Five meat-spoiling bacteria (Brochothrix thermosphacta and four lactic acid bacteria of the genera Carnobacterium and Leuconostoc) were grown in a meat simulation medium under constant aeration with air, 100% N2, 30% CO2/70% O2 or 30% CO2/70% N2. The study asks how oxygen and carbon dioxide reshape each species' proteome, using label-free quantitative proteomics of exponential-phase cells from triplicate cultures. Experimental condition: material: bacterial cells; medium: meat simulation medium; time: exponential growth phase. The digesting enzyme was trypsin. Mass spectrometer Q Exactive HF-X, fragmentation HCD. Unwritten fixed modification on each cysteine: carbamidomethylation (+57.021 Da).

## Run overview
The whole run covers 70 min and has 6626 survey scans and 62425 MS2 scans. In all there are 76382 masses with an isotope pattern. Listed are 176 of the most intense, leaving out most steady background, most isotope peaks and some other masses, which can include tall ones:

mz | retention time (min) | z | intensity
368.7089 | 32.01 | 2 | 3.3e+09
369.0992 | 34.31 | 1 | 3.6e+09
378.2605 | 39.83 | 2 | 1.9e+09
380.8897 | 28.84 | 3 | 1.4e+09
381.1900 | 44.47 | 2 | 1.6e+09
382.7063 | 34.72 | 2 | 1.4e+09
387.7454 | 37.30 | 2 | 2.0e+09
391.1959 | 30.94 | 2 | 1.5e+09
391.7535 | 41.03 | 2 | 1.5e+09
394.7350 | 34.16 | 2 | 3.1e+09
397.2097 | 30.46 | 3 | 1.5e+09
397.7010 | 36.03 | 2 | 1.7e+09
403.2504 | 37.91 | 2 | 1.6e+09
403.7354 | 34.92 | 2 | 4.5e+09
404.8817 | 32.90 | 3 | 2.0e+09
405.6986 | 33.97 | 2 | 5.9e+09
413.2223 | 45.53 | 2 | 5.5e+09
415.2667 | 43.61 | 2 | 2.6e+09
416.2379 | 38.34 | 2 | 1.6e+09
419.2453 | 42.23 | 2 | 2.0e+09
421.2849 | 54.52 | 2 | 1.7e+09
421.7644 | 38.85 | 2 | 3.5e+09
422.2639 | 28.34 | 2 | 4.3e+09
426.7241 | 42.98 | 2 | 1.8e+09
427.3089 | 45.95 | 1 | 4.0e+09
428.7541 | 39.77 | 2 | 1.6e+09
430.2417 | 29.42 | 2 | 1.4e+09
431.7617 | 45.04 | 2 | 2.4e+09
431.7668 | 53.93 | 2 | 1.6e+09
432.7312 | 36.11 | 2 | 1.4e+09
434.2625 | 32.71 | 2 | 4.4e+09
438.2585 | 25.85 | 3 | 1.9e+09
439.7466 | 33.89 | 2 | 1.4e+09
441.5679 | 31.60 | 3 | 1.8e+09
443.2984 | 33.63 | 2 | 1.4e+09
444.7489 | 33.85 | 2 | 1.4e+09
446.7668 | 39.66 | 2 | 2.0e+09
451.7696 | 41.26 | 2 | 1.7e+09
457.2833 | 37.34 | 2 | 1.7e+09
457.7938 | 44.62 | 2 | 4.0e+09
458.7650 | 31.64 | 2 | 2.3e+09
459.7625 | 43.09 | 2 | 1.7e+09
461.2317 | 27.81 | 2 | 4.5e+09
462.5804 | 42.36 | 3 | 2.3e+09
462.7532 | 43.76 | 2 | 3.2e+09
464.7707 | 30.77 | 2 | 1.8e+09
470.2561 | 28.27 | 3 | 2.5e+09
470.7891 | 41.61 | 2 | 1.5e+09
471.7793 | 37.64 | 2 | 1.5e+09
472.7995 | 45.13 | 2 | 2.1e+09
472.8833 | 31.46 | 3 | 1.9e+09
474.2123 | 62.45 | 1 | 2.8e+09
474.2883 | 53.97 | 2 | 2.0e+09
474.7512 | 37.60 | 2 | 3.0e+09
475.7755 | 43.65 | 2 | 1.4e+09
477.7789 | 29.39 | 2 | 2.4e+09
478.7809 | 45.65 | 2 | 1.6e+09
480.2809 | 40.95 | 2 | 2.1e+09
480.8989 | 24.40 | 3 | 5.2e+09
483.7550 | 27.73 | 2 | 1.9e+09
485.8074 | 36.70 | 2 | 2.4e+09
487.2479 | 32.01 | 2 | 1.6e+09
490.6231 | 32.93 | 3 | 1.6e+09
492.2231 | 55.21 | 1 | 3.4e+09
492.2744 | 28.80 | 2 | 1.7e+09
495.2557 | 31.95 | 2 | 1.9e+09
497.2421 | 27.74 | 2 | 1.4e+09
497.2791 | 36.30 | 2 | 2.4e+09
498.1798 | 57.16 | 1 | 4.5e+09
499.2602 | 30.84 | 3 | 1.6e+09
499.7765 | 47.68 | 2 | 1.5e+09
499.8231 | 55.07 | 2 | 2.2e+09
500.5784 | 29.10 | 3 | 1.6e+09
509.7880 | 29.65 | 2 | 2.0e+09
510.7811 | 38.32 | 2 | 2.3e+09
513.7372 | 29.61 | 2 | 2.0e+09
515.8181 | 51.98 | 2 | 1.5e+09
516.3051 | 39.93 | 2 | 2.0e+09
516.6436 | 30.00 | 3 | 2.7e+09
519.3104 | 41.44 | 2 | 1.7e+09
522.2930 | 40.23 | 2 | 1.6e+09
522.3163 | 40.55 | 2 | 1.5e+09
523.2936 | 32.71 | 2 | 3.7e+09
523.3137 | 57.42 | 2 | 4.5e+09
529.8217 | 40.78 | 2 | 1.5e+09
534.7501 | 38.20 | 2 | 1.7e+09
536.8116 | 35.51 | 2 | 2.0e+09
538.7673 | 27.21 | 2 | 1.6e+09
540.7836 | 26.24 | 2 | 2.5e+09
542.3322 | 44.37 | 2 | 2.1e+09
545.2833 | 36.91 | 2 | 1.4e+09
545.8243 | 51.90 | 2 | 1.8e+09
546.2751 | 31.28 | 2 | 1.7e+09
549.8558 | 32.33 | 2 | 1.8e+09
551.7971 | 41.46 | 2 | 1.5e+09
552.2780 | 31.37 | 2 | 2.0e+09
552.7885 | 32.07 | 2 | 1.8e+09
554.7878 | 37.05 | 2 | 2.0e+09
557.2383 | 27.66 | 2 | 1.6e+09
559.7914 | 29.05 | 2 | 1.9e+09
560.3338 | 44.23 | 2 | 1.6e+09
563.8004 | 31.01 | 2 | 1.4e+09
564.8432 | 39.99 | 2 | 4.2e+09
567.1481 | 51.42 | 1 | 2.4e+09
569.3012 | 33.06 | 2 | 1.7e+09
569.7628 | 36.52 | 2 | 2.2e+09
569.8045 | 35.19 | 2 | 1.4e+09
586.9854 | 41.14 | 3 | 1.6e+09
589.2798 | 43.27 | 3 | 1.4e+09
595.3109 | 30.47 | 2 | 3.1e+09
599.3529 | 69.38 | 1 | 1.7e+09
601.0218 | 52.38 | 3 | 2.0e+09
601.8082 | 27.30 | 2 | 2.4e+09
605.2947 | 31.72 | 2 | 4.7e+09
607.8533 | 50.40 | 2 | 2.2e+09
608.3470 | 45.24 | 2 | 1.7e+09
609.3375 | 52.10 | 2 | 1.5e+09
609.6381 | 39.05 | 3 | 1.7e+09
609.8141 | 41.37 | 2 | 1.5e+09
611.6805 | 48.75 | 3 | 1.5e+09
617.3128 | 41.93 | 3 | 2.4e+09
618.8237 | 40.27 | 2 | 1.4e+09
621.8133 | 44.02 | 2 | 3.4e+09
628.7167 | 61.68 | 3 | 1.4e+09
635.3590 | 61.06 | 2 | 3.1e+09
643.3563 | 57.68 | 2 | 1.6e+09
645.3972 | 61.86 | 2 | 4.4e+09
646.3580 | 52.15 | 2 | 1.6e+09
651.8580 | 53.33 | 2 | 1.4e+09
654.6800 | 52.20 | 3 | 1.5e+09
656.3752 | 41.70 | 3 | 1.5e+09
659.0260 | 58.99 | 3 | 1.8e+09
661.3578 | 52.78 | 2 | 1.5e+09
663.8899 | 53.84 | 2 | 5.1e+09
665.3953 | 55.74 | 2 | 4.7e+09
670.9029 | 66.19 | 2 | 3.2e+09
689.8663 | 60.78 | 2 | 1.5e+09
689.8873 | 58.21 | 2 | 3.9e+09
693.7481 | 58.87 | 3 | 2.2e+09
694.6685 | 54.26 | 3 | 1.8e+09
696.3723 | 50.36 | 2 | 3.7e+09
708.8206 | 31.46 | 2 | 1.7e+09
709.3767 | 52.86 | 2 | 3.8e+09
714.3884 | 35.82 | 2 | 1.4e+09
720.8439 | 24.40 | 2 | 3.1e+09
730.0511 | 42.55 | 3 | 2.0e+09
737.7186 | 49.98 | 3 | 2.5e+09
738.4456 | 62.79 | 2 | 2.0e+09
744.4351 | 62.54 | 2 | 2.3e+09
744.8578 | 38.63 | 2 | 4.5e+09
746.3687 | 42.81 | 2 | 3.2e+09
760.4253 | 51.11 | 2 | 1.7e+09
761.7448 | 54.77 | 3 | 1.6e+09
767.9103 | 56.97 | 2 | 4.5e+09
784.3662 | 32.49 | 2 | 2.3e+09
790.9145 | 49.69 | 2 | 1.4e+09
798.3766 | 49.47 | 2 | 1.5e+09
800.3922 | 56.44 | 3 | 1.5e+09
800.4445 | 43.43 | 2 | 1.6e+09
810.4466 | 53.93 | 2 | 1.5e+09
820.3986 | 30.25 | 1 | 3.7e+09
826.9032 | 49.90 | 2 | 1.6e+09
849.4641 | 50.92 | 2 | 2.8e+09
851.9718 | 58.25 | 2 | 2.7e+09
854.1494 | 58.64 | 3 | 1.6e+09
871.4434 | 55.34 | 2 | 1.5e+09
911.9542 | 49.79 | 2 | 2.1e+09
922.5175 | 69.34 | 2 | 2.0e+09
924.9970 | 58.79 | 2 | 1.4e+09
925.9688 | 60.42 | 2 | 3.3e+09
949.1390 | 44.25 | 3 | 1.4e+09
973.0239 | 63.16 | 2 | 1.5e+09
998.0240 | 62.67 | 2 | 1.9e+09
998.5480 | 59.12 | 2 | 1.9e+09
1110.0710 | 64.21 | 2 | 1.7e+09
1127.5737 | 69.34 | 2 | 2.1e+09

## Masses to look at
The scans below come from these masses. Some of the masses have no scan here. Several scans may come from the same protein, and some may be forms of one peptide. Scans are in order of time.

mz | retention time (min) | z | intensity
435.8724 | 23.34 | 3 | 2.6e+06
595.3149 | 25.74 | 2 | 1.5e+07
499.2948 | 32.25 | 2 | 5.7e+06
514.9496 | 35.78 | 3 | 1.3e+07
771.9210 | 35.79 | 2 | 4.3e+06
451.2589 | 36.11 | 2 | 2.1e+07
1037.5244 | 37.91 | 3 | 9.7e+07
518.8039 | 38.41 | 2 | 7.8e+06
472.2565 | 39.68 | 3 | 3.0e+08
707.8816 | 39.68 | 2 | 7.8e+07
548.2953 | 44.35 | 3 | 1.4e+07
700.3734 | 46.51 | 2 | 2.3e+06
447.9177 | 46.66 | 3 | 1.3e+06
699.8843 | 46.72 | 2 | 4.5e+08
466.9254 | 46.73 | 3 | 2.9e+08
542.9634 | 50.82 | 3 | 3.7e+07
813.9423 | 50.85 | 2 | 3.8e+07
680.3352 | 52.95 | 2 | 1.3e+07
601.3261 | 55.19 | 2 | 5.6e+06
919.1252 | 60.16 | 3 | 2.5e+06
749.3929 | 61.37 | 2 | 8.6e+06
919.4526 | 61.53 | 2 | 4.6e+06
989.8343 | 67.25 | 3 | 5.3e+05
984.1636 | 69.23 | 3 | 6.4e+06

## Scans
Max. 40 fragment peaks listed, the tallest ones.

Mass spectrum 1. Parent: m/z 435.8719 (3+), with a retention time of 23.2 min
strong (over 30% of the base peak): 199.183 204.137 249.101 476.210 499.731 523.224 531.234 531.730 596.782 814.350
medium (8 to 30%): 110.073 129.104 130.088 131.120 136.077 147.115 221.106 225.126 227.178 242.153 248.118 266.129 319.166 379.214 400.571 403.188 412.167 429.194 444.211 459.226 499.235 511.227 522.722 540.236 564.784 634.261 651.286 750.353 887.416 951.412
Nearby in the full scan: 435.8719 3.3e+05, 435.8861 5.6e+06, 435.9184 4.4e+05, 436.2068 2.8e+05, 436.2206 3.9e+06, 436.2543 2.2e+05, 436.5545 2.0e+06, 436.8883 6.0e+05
Assigned peaks: y6(2+) at 403.188; y8(2+) +SE at 511.227; b9(2+) at 522.722; y5-17 at 651.286; H immonium at 110.073; Y immonium at 136.077
Top hit: NAVSEHDQYSR (0.40); something else (0.60)
From: Probable dual-specificity RNA methyltransferase RlmN (rlmN, A0AAW9K3E4), if the peptide is right

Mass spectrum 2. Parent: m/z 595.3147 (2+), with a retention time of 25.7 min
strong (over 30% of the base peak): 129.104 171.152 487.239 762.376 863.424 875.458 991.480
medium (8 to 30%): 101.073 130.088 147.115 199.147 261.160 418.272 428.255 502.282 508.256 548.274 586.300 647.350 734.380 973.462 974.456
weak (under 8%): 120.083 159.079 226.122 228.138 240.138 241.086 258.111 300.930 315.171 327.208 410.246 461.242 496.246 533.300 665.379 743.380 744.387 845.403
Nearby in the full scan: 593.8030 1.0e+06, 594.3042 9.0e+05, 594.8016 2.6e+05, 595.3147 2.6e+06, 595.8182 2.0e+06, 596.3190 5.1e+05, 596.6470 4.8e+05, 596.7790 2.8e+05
Assigned peaks: y1 +K at 147.115; y4 +GTI at 418.272; y5 +D at 533.300; y6 +N at 647.350; y7 +S at 734.380; y8 +E at 863.424; y9 +Q at 991.480; y9(2+) at 496.246; b2 +VV at 199.147; b3 +Q at 327.208; y1-18 at 129.104; y1-17 at 130.088; y6-18(2+) at 315.171; y9-17 at 974.456; y9-18(2+) at 487.239; a2 at 171.152; internal-GT at 159.079; internal-VQ at 228.138; internal-QE at 258.111; Q immonium at 101.073
Top hit: VVQESNDGTIK (0.99)
From: Probable dual-specificity RNA methyltransferase RlmN (rlmN, A0AAW9K3E4)

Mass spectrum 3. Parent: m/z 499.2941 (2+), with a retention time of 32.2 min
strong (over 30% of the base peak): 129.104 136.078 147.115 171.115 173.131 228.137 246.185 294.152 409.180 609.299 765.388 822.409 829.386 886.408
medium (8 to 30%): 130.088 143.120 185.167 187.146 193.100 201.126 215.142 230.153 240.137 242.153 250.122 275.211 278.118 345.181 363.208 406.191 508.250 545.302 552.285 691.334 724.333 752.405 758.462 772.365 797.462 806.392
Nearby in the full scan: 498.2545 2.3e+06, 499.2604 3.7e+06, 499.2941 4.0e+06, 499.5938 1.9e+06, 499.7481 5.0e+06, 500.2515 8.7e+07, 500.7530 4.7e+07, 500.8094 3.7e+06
Assigned peaks: y1 +K at 147.115; y2 +V at 246.185; y7 at 797.462; b2 +TV at 201.126; b7 at 752.405; y1-18 at 129.104; y1-17 at 130.088; a2 at 173.131
Top hit: TVSHLVDVK (0.50); something else (0.50)
From: Large ribosomal subunit protein uL30 (rpmD, A0AAW9JSG0), if the peptide is right

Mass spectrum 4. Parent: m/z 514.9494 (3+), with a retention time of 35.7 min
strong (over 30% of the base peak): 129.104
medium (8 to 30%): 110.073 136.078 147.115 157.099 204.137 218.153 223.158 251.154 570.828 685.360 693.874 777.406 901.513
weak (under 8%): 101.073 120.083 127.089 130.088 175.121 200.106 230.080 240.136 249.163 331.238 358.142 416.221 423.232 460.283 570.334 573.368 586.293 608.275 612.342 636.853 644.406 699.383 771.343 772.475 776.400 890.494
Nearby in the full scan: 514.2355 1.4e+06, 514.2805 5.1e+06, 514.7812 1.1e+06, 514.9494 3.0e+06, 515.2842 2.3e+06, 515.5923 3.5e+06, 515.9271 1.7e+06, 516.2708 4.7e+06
Assigned peaks: y1 +K at 147.115; y2 +A at 218.153; y3 +L at 331.238; y4 +E at 460.283; y5 +L at 573.368; y6 +A at 644.406; y8 +EQ at 901.513; y11(2+) +DQK at 636.853; y12(2+) +N at 693.874; b2 +GV at 157.099; y1-17 at 130.088; y10-18(2+) at 570.334; y10-17(2+) at 570.828; y12-17(2+) at 685.360; a2 at 129.104; internal-QA at 200.106; internal-ND at 230.080; internal-NDQ at 358.142; Q immonium at 101.073
Top hit: GVNDQKEQALELAK (0.99)
From: Probable dual-specificity RNA methyltransferase RlmN (rlmN, A0AAW9K3E4)

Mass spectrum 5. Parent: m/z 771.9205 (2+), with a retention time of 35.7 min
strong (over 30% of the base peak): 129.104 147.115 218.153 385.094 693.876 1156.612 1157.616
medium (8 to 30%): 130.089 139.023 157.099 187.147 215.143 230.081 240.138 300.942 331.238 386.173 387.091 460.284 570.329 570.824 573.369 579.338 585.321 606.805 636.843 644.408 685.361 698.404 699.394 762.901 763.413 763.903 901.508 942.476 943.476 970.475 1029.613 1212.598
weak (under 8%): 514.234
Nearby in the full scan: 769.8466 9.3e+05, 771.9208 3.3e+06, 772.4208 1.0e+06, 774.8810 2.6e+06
Same neutral mass as scan 4, in a different charge state and at about the same time. Recurring here: that scan's y1, y2, y3, y4, y5, y6, y8 and y12(2+).
Assigned peaks: y1 +K at 147.115; y2 +A at 218.153; y3 +L at 331.238; y4 +E at 460.284; y5 +L at 573.369; y6 +A at 644.408; y8 +EQ at 901.508; y9 +K at 1029.613; y10(2+) +Q at 579.338; y12(2+) +ND at 693.876; b2 +GV at 157.099; b4 +ND at 386.173; b5 +Q at 514.234; b9 at 970.475; b11 +LE at 1212.598; b11(2+) at 606.805; y1-17 at 130.089; y10-18(2+) at 570.329; y10-17(2+) at 570.824; y12-17(2+) at 685.361; a2 at 129.104; a9 at 942.476; precursor-17(2+) at 763.413; internal-ND at 230.081; a9 isotope at 943.476
Top hit: GVNDQKEQALELAK (0.99)
From: Probable dual-specificity RNA methyltransferase RlmN (rlmN, A0AAW9K3E4)

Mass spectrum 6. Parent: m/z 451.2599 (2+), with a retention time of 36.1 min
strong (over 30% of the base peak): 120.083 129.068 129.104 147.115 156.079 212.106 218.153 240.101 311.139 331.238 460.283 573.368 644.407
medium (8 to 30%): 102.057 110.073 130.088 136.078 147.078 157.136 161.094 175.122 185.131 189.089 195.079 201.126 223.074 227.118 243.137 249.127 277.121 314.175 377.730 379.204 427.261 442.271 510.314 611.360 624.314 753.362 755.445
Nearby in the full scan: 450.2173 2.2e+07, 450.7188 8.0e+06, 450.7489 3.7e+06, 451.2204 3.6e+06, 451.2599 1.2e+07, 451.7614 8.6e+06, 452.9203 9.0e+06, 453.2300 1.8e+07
Against scan 4, the neutral mass is about 641.32 Da lighter. The peaks in common include that scan's y1, y2, y3, y4, y5 and y6.
Assigned peaks: y1 +K at 147.115; y2 +A at 218.153; y3 +L at 331.238; y4 +E at 460.283; y5 +L at 573.368; y6 +A at 644.407; y1-18 at 129.104; y1-17 at 130.088; y2-17 at 201.126; y4-18 at 442.271; y7-17 at 755.445; y7-18(2+) at 377.730; b2-18 at 240.101; b3-18 at 311.139; a1 at 102.057; internal-AL-28 at 157.136; internal-AL at 185.131; internal-LE at 243.137; internal-ALE at 314.175; internal-ALEL at 427.261
Top hit: EQALELAK (0.98)
From: Probable dual-specificity RNA methyltransferase RlmN (rlmN, A0AAW9K3E4)

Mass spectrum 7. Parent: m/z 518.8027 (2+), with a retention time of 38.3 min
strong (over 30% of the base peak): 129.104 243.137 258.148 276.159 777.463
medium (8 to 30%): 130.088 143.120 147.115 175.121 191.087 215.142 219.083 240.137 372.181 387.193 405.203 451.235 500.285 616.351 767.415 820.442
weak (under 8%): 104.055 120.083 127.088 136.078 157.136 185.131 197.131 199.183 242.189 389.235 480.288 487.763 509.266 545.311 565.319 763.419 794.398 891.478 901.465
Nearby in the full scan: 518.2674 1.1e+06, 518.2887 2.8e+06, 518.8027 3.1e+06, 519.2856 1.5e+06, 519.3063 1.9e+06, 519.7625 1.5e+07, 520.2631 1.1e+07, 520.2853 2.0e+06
Assigned peaks: y1 +K at 147.115; y4 +YGL at 480.288; y7 +PSI at 777.463; y7(2+) at 389.235; y1-17 at 130.088; M immonium at 104.055; Y immonium at 136.078
Top hit: MKPSIYGLK (0.90)
From: Probable dual-specificity RNA methyltransferase RlmN (rlmN, A0AAW9K3E4)

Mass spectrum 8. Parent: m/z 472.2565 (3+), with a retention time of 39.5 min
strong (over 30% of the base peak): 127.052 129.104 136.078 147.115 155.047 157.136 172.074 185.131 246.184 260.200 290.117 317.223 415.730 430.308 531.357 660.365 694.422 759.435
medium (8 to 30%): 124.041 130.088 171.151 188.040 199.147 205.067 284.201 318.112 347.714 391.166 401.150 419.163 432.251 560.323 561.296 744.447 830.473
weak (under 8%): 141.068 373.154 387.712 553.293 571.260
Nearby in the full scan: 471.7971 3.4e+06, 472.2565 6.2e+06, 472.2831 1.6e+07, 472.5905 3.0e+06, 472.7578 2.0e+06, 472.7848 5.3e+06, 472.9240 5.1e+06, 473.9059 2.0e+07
Assigned peaks: y1 +K at 147.115; y2 +V at 246.184; b2 +GM[Oxidation] at 205.067; y1-17 at 130.088; b2-64 at 141.068; b4-17 at 401.150
Top hit: GM[Oxidation]VNTVSHLVDVK (0.90)
From: Large ribosomal subunit protein uL30 (rpmD, A0AAW9JSG0)

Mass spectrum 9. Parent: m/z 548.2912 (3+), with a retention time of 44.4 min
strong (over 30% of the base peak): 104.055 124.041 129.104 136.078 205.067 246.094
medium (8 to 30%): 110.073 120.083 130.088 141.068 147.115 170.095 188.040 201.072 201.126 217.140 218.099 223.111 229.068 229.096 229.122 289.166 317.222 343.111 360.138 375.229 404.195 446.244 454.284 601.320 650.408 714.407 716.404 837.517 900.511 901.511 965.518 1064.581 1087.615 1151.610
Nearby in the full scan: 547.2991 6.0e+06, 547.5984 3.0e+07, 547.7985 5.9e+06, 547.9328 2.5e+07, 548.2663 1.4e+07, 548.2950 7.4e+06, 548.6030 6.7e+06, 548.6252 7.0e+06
Assigned peaks: y3 +KEV at 375.229; b2 +GM[Oxidation] at 205.067; y2-18 at 229.122; M immonium at 104.055; H immonium at 110.073
Top hit: GM[Oxidation]VNTVSHLVDVKEV (0.60); something else (0.40)
From: Large ribosomal subunit protein uL30 (rpmD, A0AAW9JSG0), if the peptide is right

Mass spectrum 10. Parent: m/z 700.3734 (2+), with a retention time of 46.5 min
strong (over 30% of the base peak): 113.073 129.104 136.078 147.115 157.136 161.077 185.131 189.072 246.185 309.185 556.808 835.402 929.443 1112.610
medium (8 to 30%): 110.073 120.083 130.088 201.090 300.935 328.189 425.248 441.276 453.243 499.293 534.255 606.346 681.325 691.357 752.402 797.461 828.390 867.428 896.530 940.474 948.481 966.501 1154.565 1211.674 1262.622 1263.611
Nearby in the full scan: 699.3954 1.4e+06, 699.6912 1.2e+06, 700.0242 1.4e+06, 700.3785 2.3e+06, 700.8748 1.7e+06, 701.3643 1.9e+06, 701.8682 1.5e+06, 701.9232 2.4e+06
Assigned peaks: y1 +K at 147.115; y2 +V at 246.185; y7 at 797.461; y8 +V at 896.530; y9(2+) +T at 499.293; y10 +N[Deamidated] at 1112.610; y10(2+) at 556.808; y11 +V at 1211.674; y11(2+) at 606.346; b2 +GM at 189.072; b9 at 940.474; b11 +VD at 1154.565; y1-18 at 129.104; y1-17 at 130.088; a2 at 161.077; internal-LVD at 328.189; H immonium at 110.073
Top hit: GMVN[Deamidated]TVSHLVDVK (0.99)
From: Large ribosomal subunit protein uL30 (rpmD, A0AAW9JSG0)

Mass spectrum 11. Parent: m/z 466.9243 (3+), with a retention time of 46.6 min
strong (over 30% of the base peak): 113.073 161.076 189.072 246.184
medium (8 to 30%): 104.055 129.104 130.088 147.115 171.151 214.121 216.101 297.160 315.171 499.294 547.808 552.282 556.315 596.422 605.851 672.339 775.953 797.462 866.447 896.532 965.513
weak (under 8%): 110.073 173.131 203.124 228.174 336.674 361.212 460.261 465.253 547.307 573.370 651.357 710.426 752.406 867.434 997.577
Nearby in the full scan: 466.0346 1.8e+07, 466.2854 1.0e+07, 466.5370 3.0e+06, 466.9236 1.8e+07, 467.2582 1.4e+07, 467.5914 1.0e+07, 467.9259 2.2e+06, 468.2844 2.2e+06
Compared with scan 10, the neutral mass is about 0.98 Da lighter. The peaks in common include that scan's b2, y1, y2, y7, y8 and y9(2+). Moved by the same mass, divided by the ion's charge: that scan's y10(2+) to 556.315, y11(2+) to 605.851.
Assigned peaks: y1 +K at 147.115; y2 +V at 246.184; y3 +D at 361.212; y5 +LV at 573.370; y6 +H at 710.426; y7 +S at 797.462; y8 +V at 896.532; y9 +T at 997.577; y9(2+) at 499.294; y10(2+) +N at 556.315; y11(2+) +V at 605.851; b2 +GM at 189.072; y1-18 at 129.104; y1-17 at 130.088; y2-18 at 228.174; y10-18(2+) at 547.307; y10-17(2+) at 547.808; a2 at 161.076; internal-VN at 214.121; internal-NT at 216.101; internal-VNT-18 at 297.160; internal-VNT at 315.171; internal-HLVD at 465.253; M immonium at 104.055; H immonium at 110.073
Top hit: GMVNTVSHLVDVK (0.99)
From: Large ribosomal subunit protein uL30 (rpmD, A0AAW9JSG0)

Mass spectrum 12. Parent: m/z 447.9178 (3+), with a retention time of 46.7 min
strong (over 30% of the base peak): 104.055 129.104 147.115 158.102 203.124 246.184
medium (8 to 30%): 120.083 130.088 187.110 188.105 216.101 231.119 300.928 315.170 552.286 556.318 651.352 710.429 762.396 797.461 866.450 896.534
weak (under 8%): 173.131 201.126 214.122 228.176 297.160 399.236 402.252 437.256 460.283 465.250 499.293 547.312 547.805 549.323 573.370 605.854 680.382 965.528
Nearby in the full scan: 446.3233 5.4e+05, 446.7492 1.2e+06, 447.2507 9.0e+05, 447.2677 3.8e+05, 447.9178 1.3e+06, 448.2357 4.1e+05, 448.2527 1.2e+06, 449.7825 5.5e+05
Relative to scan 11, the neutral mass is about 57.02 Da lighter. Recurring here: scan 11's y2, y5, y6, y7, y8, y9(2+), y10(2+) and y11(2+).
Assigned peaks: y1 +K at 147.115; y2 +V at 246.184; y4 +VD at 460.283; y5 +L at 573.370; y6 +H at 710.429; y7 +S at 797.461; y7(2+) at 399.236; y8 +V at 896.534; y9(2+) +T at 499.293; y10(2+) +N at 556.318; y11(2+) +V at 605.854; b2 +MV at 231.119; y1-18 at 129.104; y1-17 at 130.088; y2-18 at 228.176; y10-18(2+) at 547.312; y10-17(2+) at 547.805; a2 at 203.124; internal-TV-28 at 173.131; internal-VS at 187.110; internal-NT-28 at 188.105; internal-TV at 201.126; internal-VN at 214.122; internal-NT at 216.101; internal-VNT-18 at 297.160; internal-VNT at 315.170; internal-VSHL at 437.256; internal-HLVD at 465.250; M immonium at 104.055
Top hit: MVNTVSHLVDVK (0.99)
From: Large ribosomal subunit protein uL30 (rpmD, A0AAW9JSG0)

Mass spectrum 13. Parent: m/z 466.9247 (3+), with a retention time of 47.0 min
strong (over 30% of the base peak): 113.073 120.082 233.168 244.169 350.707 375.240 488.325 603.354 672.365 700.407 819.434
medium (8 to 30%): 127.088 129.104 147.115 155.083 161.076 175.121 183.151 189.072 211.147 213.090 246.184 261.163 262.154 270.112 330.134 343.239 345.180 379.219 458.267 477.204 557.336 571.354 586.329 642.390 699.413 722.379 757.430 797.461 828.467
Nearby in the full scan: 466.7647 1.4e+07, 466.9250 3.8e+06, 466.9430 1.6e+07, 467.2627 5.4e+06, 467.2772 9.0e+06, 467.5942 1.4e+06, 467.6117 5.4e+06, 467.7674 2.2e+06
The same precursor as scan 11 and at about the same time. Shared peaks include scan 11's b2, y1, y2 and y7.
Assigned peaks: y1 +K at 147.115; y2 +V at 246.184; y7 at 797.461; b2 +GM at 189.072; y1-18 at 129.104; a2 at 161.076
Top hit: GMVNTVSHLVDVK (0.90)
From: Large ribosomal subunit protein uL30 (rpmD, A0AAW9JSG0)

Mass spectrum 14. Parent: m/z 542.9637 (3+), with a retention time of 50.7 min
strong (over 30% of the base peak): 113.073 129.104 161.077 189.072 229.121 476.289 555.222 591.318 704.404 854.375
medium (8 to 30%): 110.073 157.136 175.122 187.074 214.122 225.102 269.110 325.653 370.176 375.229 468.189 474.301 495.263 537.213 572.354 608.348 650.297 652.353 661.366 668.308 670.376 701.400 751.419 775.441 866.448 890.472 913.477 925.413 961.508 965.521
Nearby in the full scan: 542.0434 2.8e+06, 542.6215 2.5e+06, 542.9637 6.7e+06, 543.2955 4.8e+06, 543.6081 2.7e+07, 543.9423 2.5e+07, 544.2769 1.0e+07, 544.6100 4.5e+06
Compared with scan 13, the neutral mass is about 228.12 Da heavier. The peaks in common include scan 13's b2. Shifted by that mass: that scan's y1 to 375.229 (y3 here), y2 to 474.301 (y4 here).
Assigned peaks: y3 +KEV at 375.229; y4 +V at 474.301; y12(2+) at 670.376; b2 +GM at 189.072; y2-18 at 229.121; y12-18(2+) at 661.366; a2 at 161.077; H immonium at 110.073
Top hit: GMVNTVSHLVDVKEV (0.90)
From: Large ribosomal subunit protein uL30 (rpmD, A0AAW9JSG0)

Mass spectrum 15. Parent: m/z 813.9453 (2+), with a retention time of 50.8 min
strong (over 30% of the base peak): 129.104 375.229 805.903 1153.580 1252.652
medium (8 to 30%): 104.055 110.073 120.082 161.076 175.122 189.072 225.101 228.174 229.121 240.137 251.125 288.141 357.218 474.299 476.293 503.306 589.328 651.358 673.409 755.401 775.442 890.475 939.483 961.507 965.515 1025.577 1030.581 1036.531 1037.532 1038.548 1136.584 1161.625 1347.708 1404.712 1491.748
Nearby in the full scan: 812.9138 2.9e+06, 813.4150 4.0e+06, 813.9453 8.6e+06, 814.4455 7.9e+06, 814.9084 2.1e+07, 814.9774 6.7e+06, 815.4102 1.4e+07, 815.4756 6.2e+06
Same neutral mass as scan 14, at another charge and at about the same time. Recurring here: scan 14's b2, y3 and y4.
Assigned peaks: y3 +KEV at 375.229; y4 +V at 474.299; y5 +D at 589.328; y9 at 1025.577; b2 +GM at 189.072; b3 +V at 288.141; b9 at 939.483; b10 +V at 1038.548; b11 +D at 1153.580; b12 +V at 1252.652; b14(2+) +KE at 755.401; y2-18 at 229.121; y3-18 at 357.218; a2 at 161.076; internal-SH at 225.101; internal-VK at 228.174; M immonium at 104.055; H immonium at 110.073
Top hit: GMVNTVSHLVDVKEV (0.90)
From: Large ribosomal subunit protein uL30 (rpmD, A0AAW9JSG0)

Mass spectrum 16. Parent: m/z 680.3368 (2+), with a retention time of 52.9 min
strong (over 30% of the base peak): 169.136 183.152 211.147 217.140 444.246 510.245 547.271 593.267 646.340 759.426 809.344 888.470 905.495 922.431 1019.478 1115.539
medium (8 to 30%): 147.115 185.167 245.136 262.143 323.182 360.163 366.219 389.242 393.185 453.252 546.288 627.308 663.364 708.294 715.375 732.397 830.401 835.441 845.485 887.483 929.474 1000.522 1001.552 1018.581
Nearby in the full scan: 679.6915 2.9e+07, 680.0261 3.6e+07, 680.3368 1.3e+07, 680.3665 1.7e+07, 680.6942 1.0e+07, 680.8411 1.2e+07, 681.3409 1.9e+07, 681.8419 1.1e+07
Assigned peaks: y1 +K at 147.115; y3 +LE at 389.242; y5 +YY at 715.375; y6 +D at 830.401; y7 +V at 929.474; y9 +DA at 1115.539; b2 +LM at 245.136; b3 +D at 360.163; a2 at 217.140
Top hit: LMDAVDYYLEK (0.99)
From: Probable dual-specificity RNA methyltransferase RlmN (rlmN, A0AAW9K3E4)
Likely also present: QGIQHVIEIPLTDAEMDK, 3+, precursor 679.69. Ions: y2 at 262.143; y3 at 393.185; y5 at 593.267; b6 at 663.364; y6 at 708.294; y7 at 809.344; b8 at 905.495; y8 at 922.431; b9 at 1018.581; y9 at 1019.478

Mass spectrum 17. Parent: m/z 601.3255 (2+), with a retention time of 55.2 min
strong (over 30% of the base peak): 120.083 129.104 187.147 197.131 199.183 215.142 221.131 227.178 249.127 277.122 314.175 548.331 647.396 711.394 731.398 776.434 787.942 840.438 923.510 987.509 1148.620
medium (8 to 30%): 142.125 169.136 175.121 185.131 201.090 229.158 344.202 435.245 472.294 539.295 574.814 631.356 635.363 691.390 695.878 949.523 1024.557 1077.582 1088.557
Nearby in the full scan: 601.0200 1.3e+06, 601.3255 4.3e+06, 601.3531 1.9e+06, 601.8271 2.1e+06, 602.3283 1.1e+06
Assigned peaks: y1 +R at 175.121; y3 +M[Oxidation]L at 435.245; y4 +I at 548.331; y5 +Y at 711.394; y6 +E at 840.438; y7 +F at 987.509; y8 +T at 1088.557; b2 +IT at 215.142; y5-64 at 647.396; y6-64 at 776.434; y7-64 at 923.510; y8-64 at 1024.557; b2-18 at 197.131; b3-18 at 344.202; a2 at 187.147; F immonium at 120.083
Top hit: ITFEYIM[Oxidation]LR (0.99)
From: Probable dual-specificity RNA methyltransferase RlmN (rlmN, A0AAW9K3E4)
Likely also present: ILIAEIAGAGEKYPLSR, 3+, precursor 601.02. Ions: b2 at 227.178; y4 at 472.294; y5 at 635.363; y8 at 949.523; y10 at 1077.582; y11 at 1148.620

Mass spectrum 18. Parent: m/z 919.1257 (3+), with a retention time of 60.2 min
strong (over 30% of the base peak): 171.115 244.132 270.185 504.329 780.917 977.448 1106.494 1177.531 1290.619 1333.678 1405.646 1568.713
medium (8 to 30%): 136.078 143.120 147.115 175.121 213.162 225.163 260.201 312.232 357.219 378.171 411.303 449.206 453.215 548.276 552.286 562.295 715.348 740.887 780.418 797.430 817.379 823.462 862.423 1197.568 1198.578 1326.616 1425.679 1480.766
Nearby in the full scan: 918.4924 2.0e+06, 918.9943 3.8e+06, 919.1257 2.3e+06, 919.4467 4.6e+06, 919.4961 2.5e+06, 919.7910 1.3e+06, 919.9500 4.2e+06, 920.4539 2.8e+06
Assigned peaks: y1 +R at 175.121; y13(2+) at 817.379; b8 at 823.462; Y immonium at 136.078
Top hit: VSHIVVMGIGEPFDNYDNVM[Oxidation]SFLR (0.55); something else (0.45)
From: Probable dual-specificity RNA methyltransferase RlmN (rlmN, A0AAW9K3E4), if the peptide is right

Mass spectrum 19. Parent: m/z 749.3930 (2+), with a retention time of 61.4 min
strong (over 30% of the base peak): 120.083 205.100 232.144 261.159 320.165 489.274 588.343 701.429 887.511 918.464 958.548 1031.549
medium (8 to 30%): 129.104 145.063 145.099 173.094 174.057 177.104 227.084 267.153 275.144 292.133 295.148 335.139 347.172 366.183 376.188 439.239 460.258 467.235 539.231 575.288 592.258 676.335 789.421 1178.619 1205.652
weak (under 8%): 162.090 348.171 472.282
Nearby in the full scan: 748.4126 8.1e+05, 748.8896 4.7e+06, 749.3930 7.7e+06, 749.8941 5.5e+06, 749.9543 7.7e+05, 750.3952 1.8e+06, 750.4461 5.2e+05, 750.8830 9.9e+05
Assigned peaks: none made
Top hit: not identified

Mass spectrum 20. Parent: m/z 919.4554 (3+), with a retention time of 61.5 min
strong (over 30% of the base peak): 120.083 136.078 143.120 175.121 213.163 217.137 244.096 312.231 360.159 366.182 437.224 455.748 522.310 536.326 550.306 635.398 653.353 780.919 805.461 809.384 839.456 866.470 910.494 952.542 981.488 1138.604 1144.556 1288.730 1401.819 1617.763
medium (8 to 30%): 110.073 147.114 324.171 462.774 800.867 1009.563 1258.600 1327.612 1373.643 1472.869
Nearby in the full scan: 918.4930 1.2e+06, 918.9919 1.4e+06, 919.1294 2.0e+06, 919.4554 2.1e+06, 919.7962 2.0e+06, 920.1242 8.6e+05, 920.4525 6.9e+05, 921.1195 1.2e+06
Assigned peaks: y1 +R at 175.121; y4 +SFL at 522.310; y5 +M at 653.353; y7 +NV at 866.470; y8 +D at 981.488; y9 +Y at 1144.556; y10 +N at 1258.600; y11 +D at 1373.643; y13 +PF at 1617.763; y13(2+) at 809.384; b3 +VSH at 324.171; b5 +IV at 536.326; b6 +V at 635.398; b8 +M[Oxidation]G at 839.456; b9 +I at 952.542; b10 +G at 1009.563; b11 +E at 1138.604; y13-17(2+) at 800.867; internal-IV at 213.163; internal-IVV at 312.231; internal-PFD at 360.159; H immonium at 110.073; F immonium at 120.083; Y immonium at 136.078
Top hit: VSHIVVM[Oxidation]GIGEPFDNYDNVMSFLR via the M+1 peak (0.99)
From: Probable dual-specificity RNA methyltransferase RlmN (rlmN, A0AAW9K3E4)

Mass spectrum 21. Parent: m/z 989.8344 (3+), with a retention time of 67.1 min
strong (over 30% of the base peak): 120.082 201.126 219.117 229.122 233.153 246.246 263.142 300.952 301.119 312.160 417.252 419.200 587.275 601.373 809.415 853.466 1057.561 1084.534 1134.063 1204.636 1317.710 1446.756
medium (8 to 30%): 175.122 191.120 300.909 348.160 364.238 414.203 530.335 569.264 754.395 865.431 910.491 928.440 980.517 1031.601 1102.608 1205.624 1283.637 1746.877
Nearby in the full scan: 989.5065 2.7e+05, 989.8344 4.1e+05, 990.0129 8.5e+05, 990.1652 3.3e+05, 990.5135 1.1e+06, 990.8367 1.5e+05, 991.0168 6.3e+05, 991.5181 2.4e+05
Assigned peaks: y1 +R at 175.122; y15(2+) at 928.440; y18(2+) +AQI at 1084.534; y19(2+) +V at 1134.063; y22(2+) +GEI at 1283.637; b2 +DL at 229.122; b6 at 587.275; b3-18 at 312.160; b6-18 at 569.264; b10-18 at 980.517; a2 at 201.126
Top hit: DLTAGEIVAQIM[Oxidation]QVQQYLDEKETGDR via the M+1 peak (0.90)
From: Probable dual-specificity RNA methyltransferase RlmN (rlmN, A0AAW9K3E4)

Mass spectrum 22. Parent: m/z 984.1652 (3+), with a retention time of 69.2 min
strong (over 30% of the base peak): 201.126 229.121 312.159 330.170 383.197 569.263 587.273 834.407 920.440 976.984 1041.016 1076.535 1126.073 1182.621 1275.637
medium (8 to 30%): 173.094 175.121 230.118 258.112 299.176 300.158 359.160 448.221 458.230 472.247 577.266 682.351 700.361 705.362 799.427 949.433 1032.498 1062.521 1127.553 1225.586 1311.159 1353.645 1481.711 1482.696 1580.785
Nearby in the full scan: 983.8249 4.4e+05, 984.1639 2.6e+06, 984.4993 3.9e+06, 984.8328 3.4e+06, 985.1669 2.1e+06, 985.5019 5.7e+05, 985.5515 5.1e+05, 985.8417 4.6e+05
Assigned peaks: y1 +R at 175.121; y4 +TGD at 448.221; y5 +E at 577.266; y6 +K at 705.362; y7 +E at 834.407; y8 +D at 949.433; y9 +L at 1062.521; y10 +Y at 1225.586; y11 +Q at 1353.645; y12 +Q at 1481.711; y13 +V at 1580.785; y15(2+) +MQ at 920.440; y16(2+) +I at 976.984; y17(2+) +Q at 1041.016; y18(2+) +A at 1076.535; y19(2+) +V at 1126.073; y20(2+) +I at 1182.621; y22(2+) +GE at 1275.637; y23(2+) +A at 1311.159; b2 +DL at 229.121; b3 +T at 330.170; b5 +AG at 458.230; b6 +E at 587.273; b7 +I at 700.361; b8 +V at 799.427; y17-17(2+) at 1032.498; b3-18 at 312.159; b4-18 at 383.197; b6-18 at 569.263; b7-18 at 682.351; a2 at 201.126; internal-TA at 173.094; internal-TAG at 230.118; internal-AGE at 258.112; internal-VAQ at 299.176; internal-GEI at 300.158; internal-TAGE at 359.160
Top hit: DLTAGEIVAQIMQVQQYLDEKETGDR (0.99)
From: Probable dual-specificity RNA methyltransferase RlmN (rlmN, A0AAW9K3E4)

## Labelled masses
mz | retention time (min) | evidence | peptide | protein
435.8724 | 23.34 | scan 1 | NAVSEHDQYSR (only a guess) | rlmN, if the peptide is right
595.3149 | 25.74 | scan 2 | VVQESNDGTIK | rlmN
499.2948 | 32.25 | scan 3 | TVSHLVDVK (only a guess) | rpmD, if the peptide is right
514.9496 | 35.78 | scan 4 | GVNDQKEQALELAK | rlmN
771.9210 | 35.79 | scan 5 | GVNDQKEQALELAK | rlmN
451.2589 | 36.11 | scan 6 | EQALELAK | rlmN
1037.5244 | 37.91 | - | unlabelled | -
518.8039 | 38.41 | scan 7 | MKPSIYGLK | rlmN
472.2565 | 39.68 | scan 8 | GM[Oxidation]VNTVSHLVDVK | rpmD
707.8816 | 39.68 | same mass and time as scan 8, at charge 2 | GM[Oxidation]VNTVSHLVDVK | rpmD
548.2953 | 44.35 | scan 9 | GM[Oxidation]VNTVSHLVDVKEV (uncertain) | rpmD, if the peptide is right
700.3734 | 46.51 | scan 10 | GMVN[Deamidated]TVSHLVDVK | rpmD
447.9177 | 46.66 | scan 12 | MVNTVSHLVDVK | rpmD
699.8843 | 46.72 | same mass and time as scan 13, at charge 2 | GMVNTVSHLVDVK | rpmD
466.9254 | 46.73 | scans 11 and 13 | GMVNTVSHLVDVK | rpmD
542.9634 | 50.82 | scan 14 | GMVNTVSHLVDVKEV | rpmD
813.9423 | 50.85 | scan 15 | GMVNTVSHLVDVKEV | rpmD
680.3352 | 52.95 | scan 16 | LMDAVDYYLEK | rlmN
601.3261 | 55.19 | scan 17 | ITFEYIM[Oxidation]LR | rlmN
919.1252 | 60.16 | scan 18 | VSHIVVMGIGEPFDNYDNVM[Oxidation]SFLR (uncertain) | rlmN, if the peptide is right
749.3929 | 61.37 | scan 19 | unlabelled | -
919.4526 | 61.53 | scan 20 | VSHIVVM[Oxidation]GIGEPFDNYDNVMSFLR via the M+1 peak | rlmN
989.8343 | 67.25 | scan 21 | DLTAGEIVAQIM[Oxidation]QVQQYLDEKETGDR via the M+1 peak | rlmN
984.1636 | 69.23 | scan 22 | DLTAGEIVAQIMQVQQYLDEKETGDR | rlmN

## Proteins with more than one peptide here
- Scans 2, 4, 5, 6, 7, 16, 17, 20, 21 and 22: 8 peptides of Probable dual-specificity RNA methyltransferase RlmN (rlmN, A0AAW9K3E4). These scans cover residues 2-10, 70-80, 129-178, 243-253 and 258-280 of its 356 residues. Scans 1 and 18 may belong here too.
- Scans 8, 10, 11, 12, 13, 14 and 15: 3 peptides of Large ribosomal subunit protein uL30 (rpmD, A0AAW9JSG0). These scans cover residues 45-59 of its 59 residues. Scans 3 and 9 may belong here too.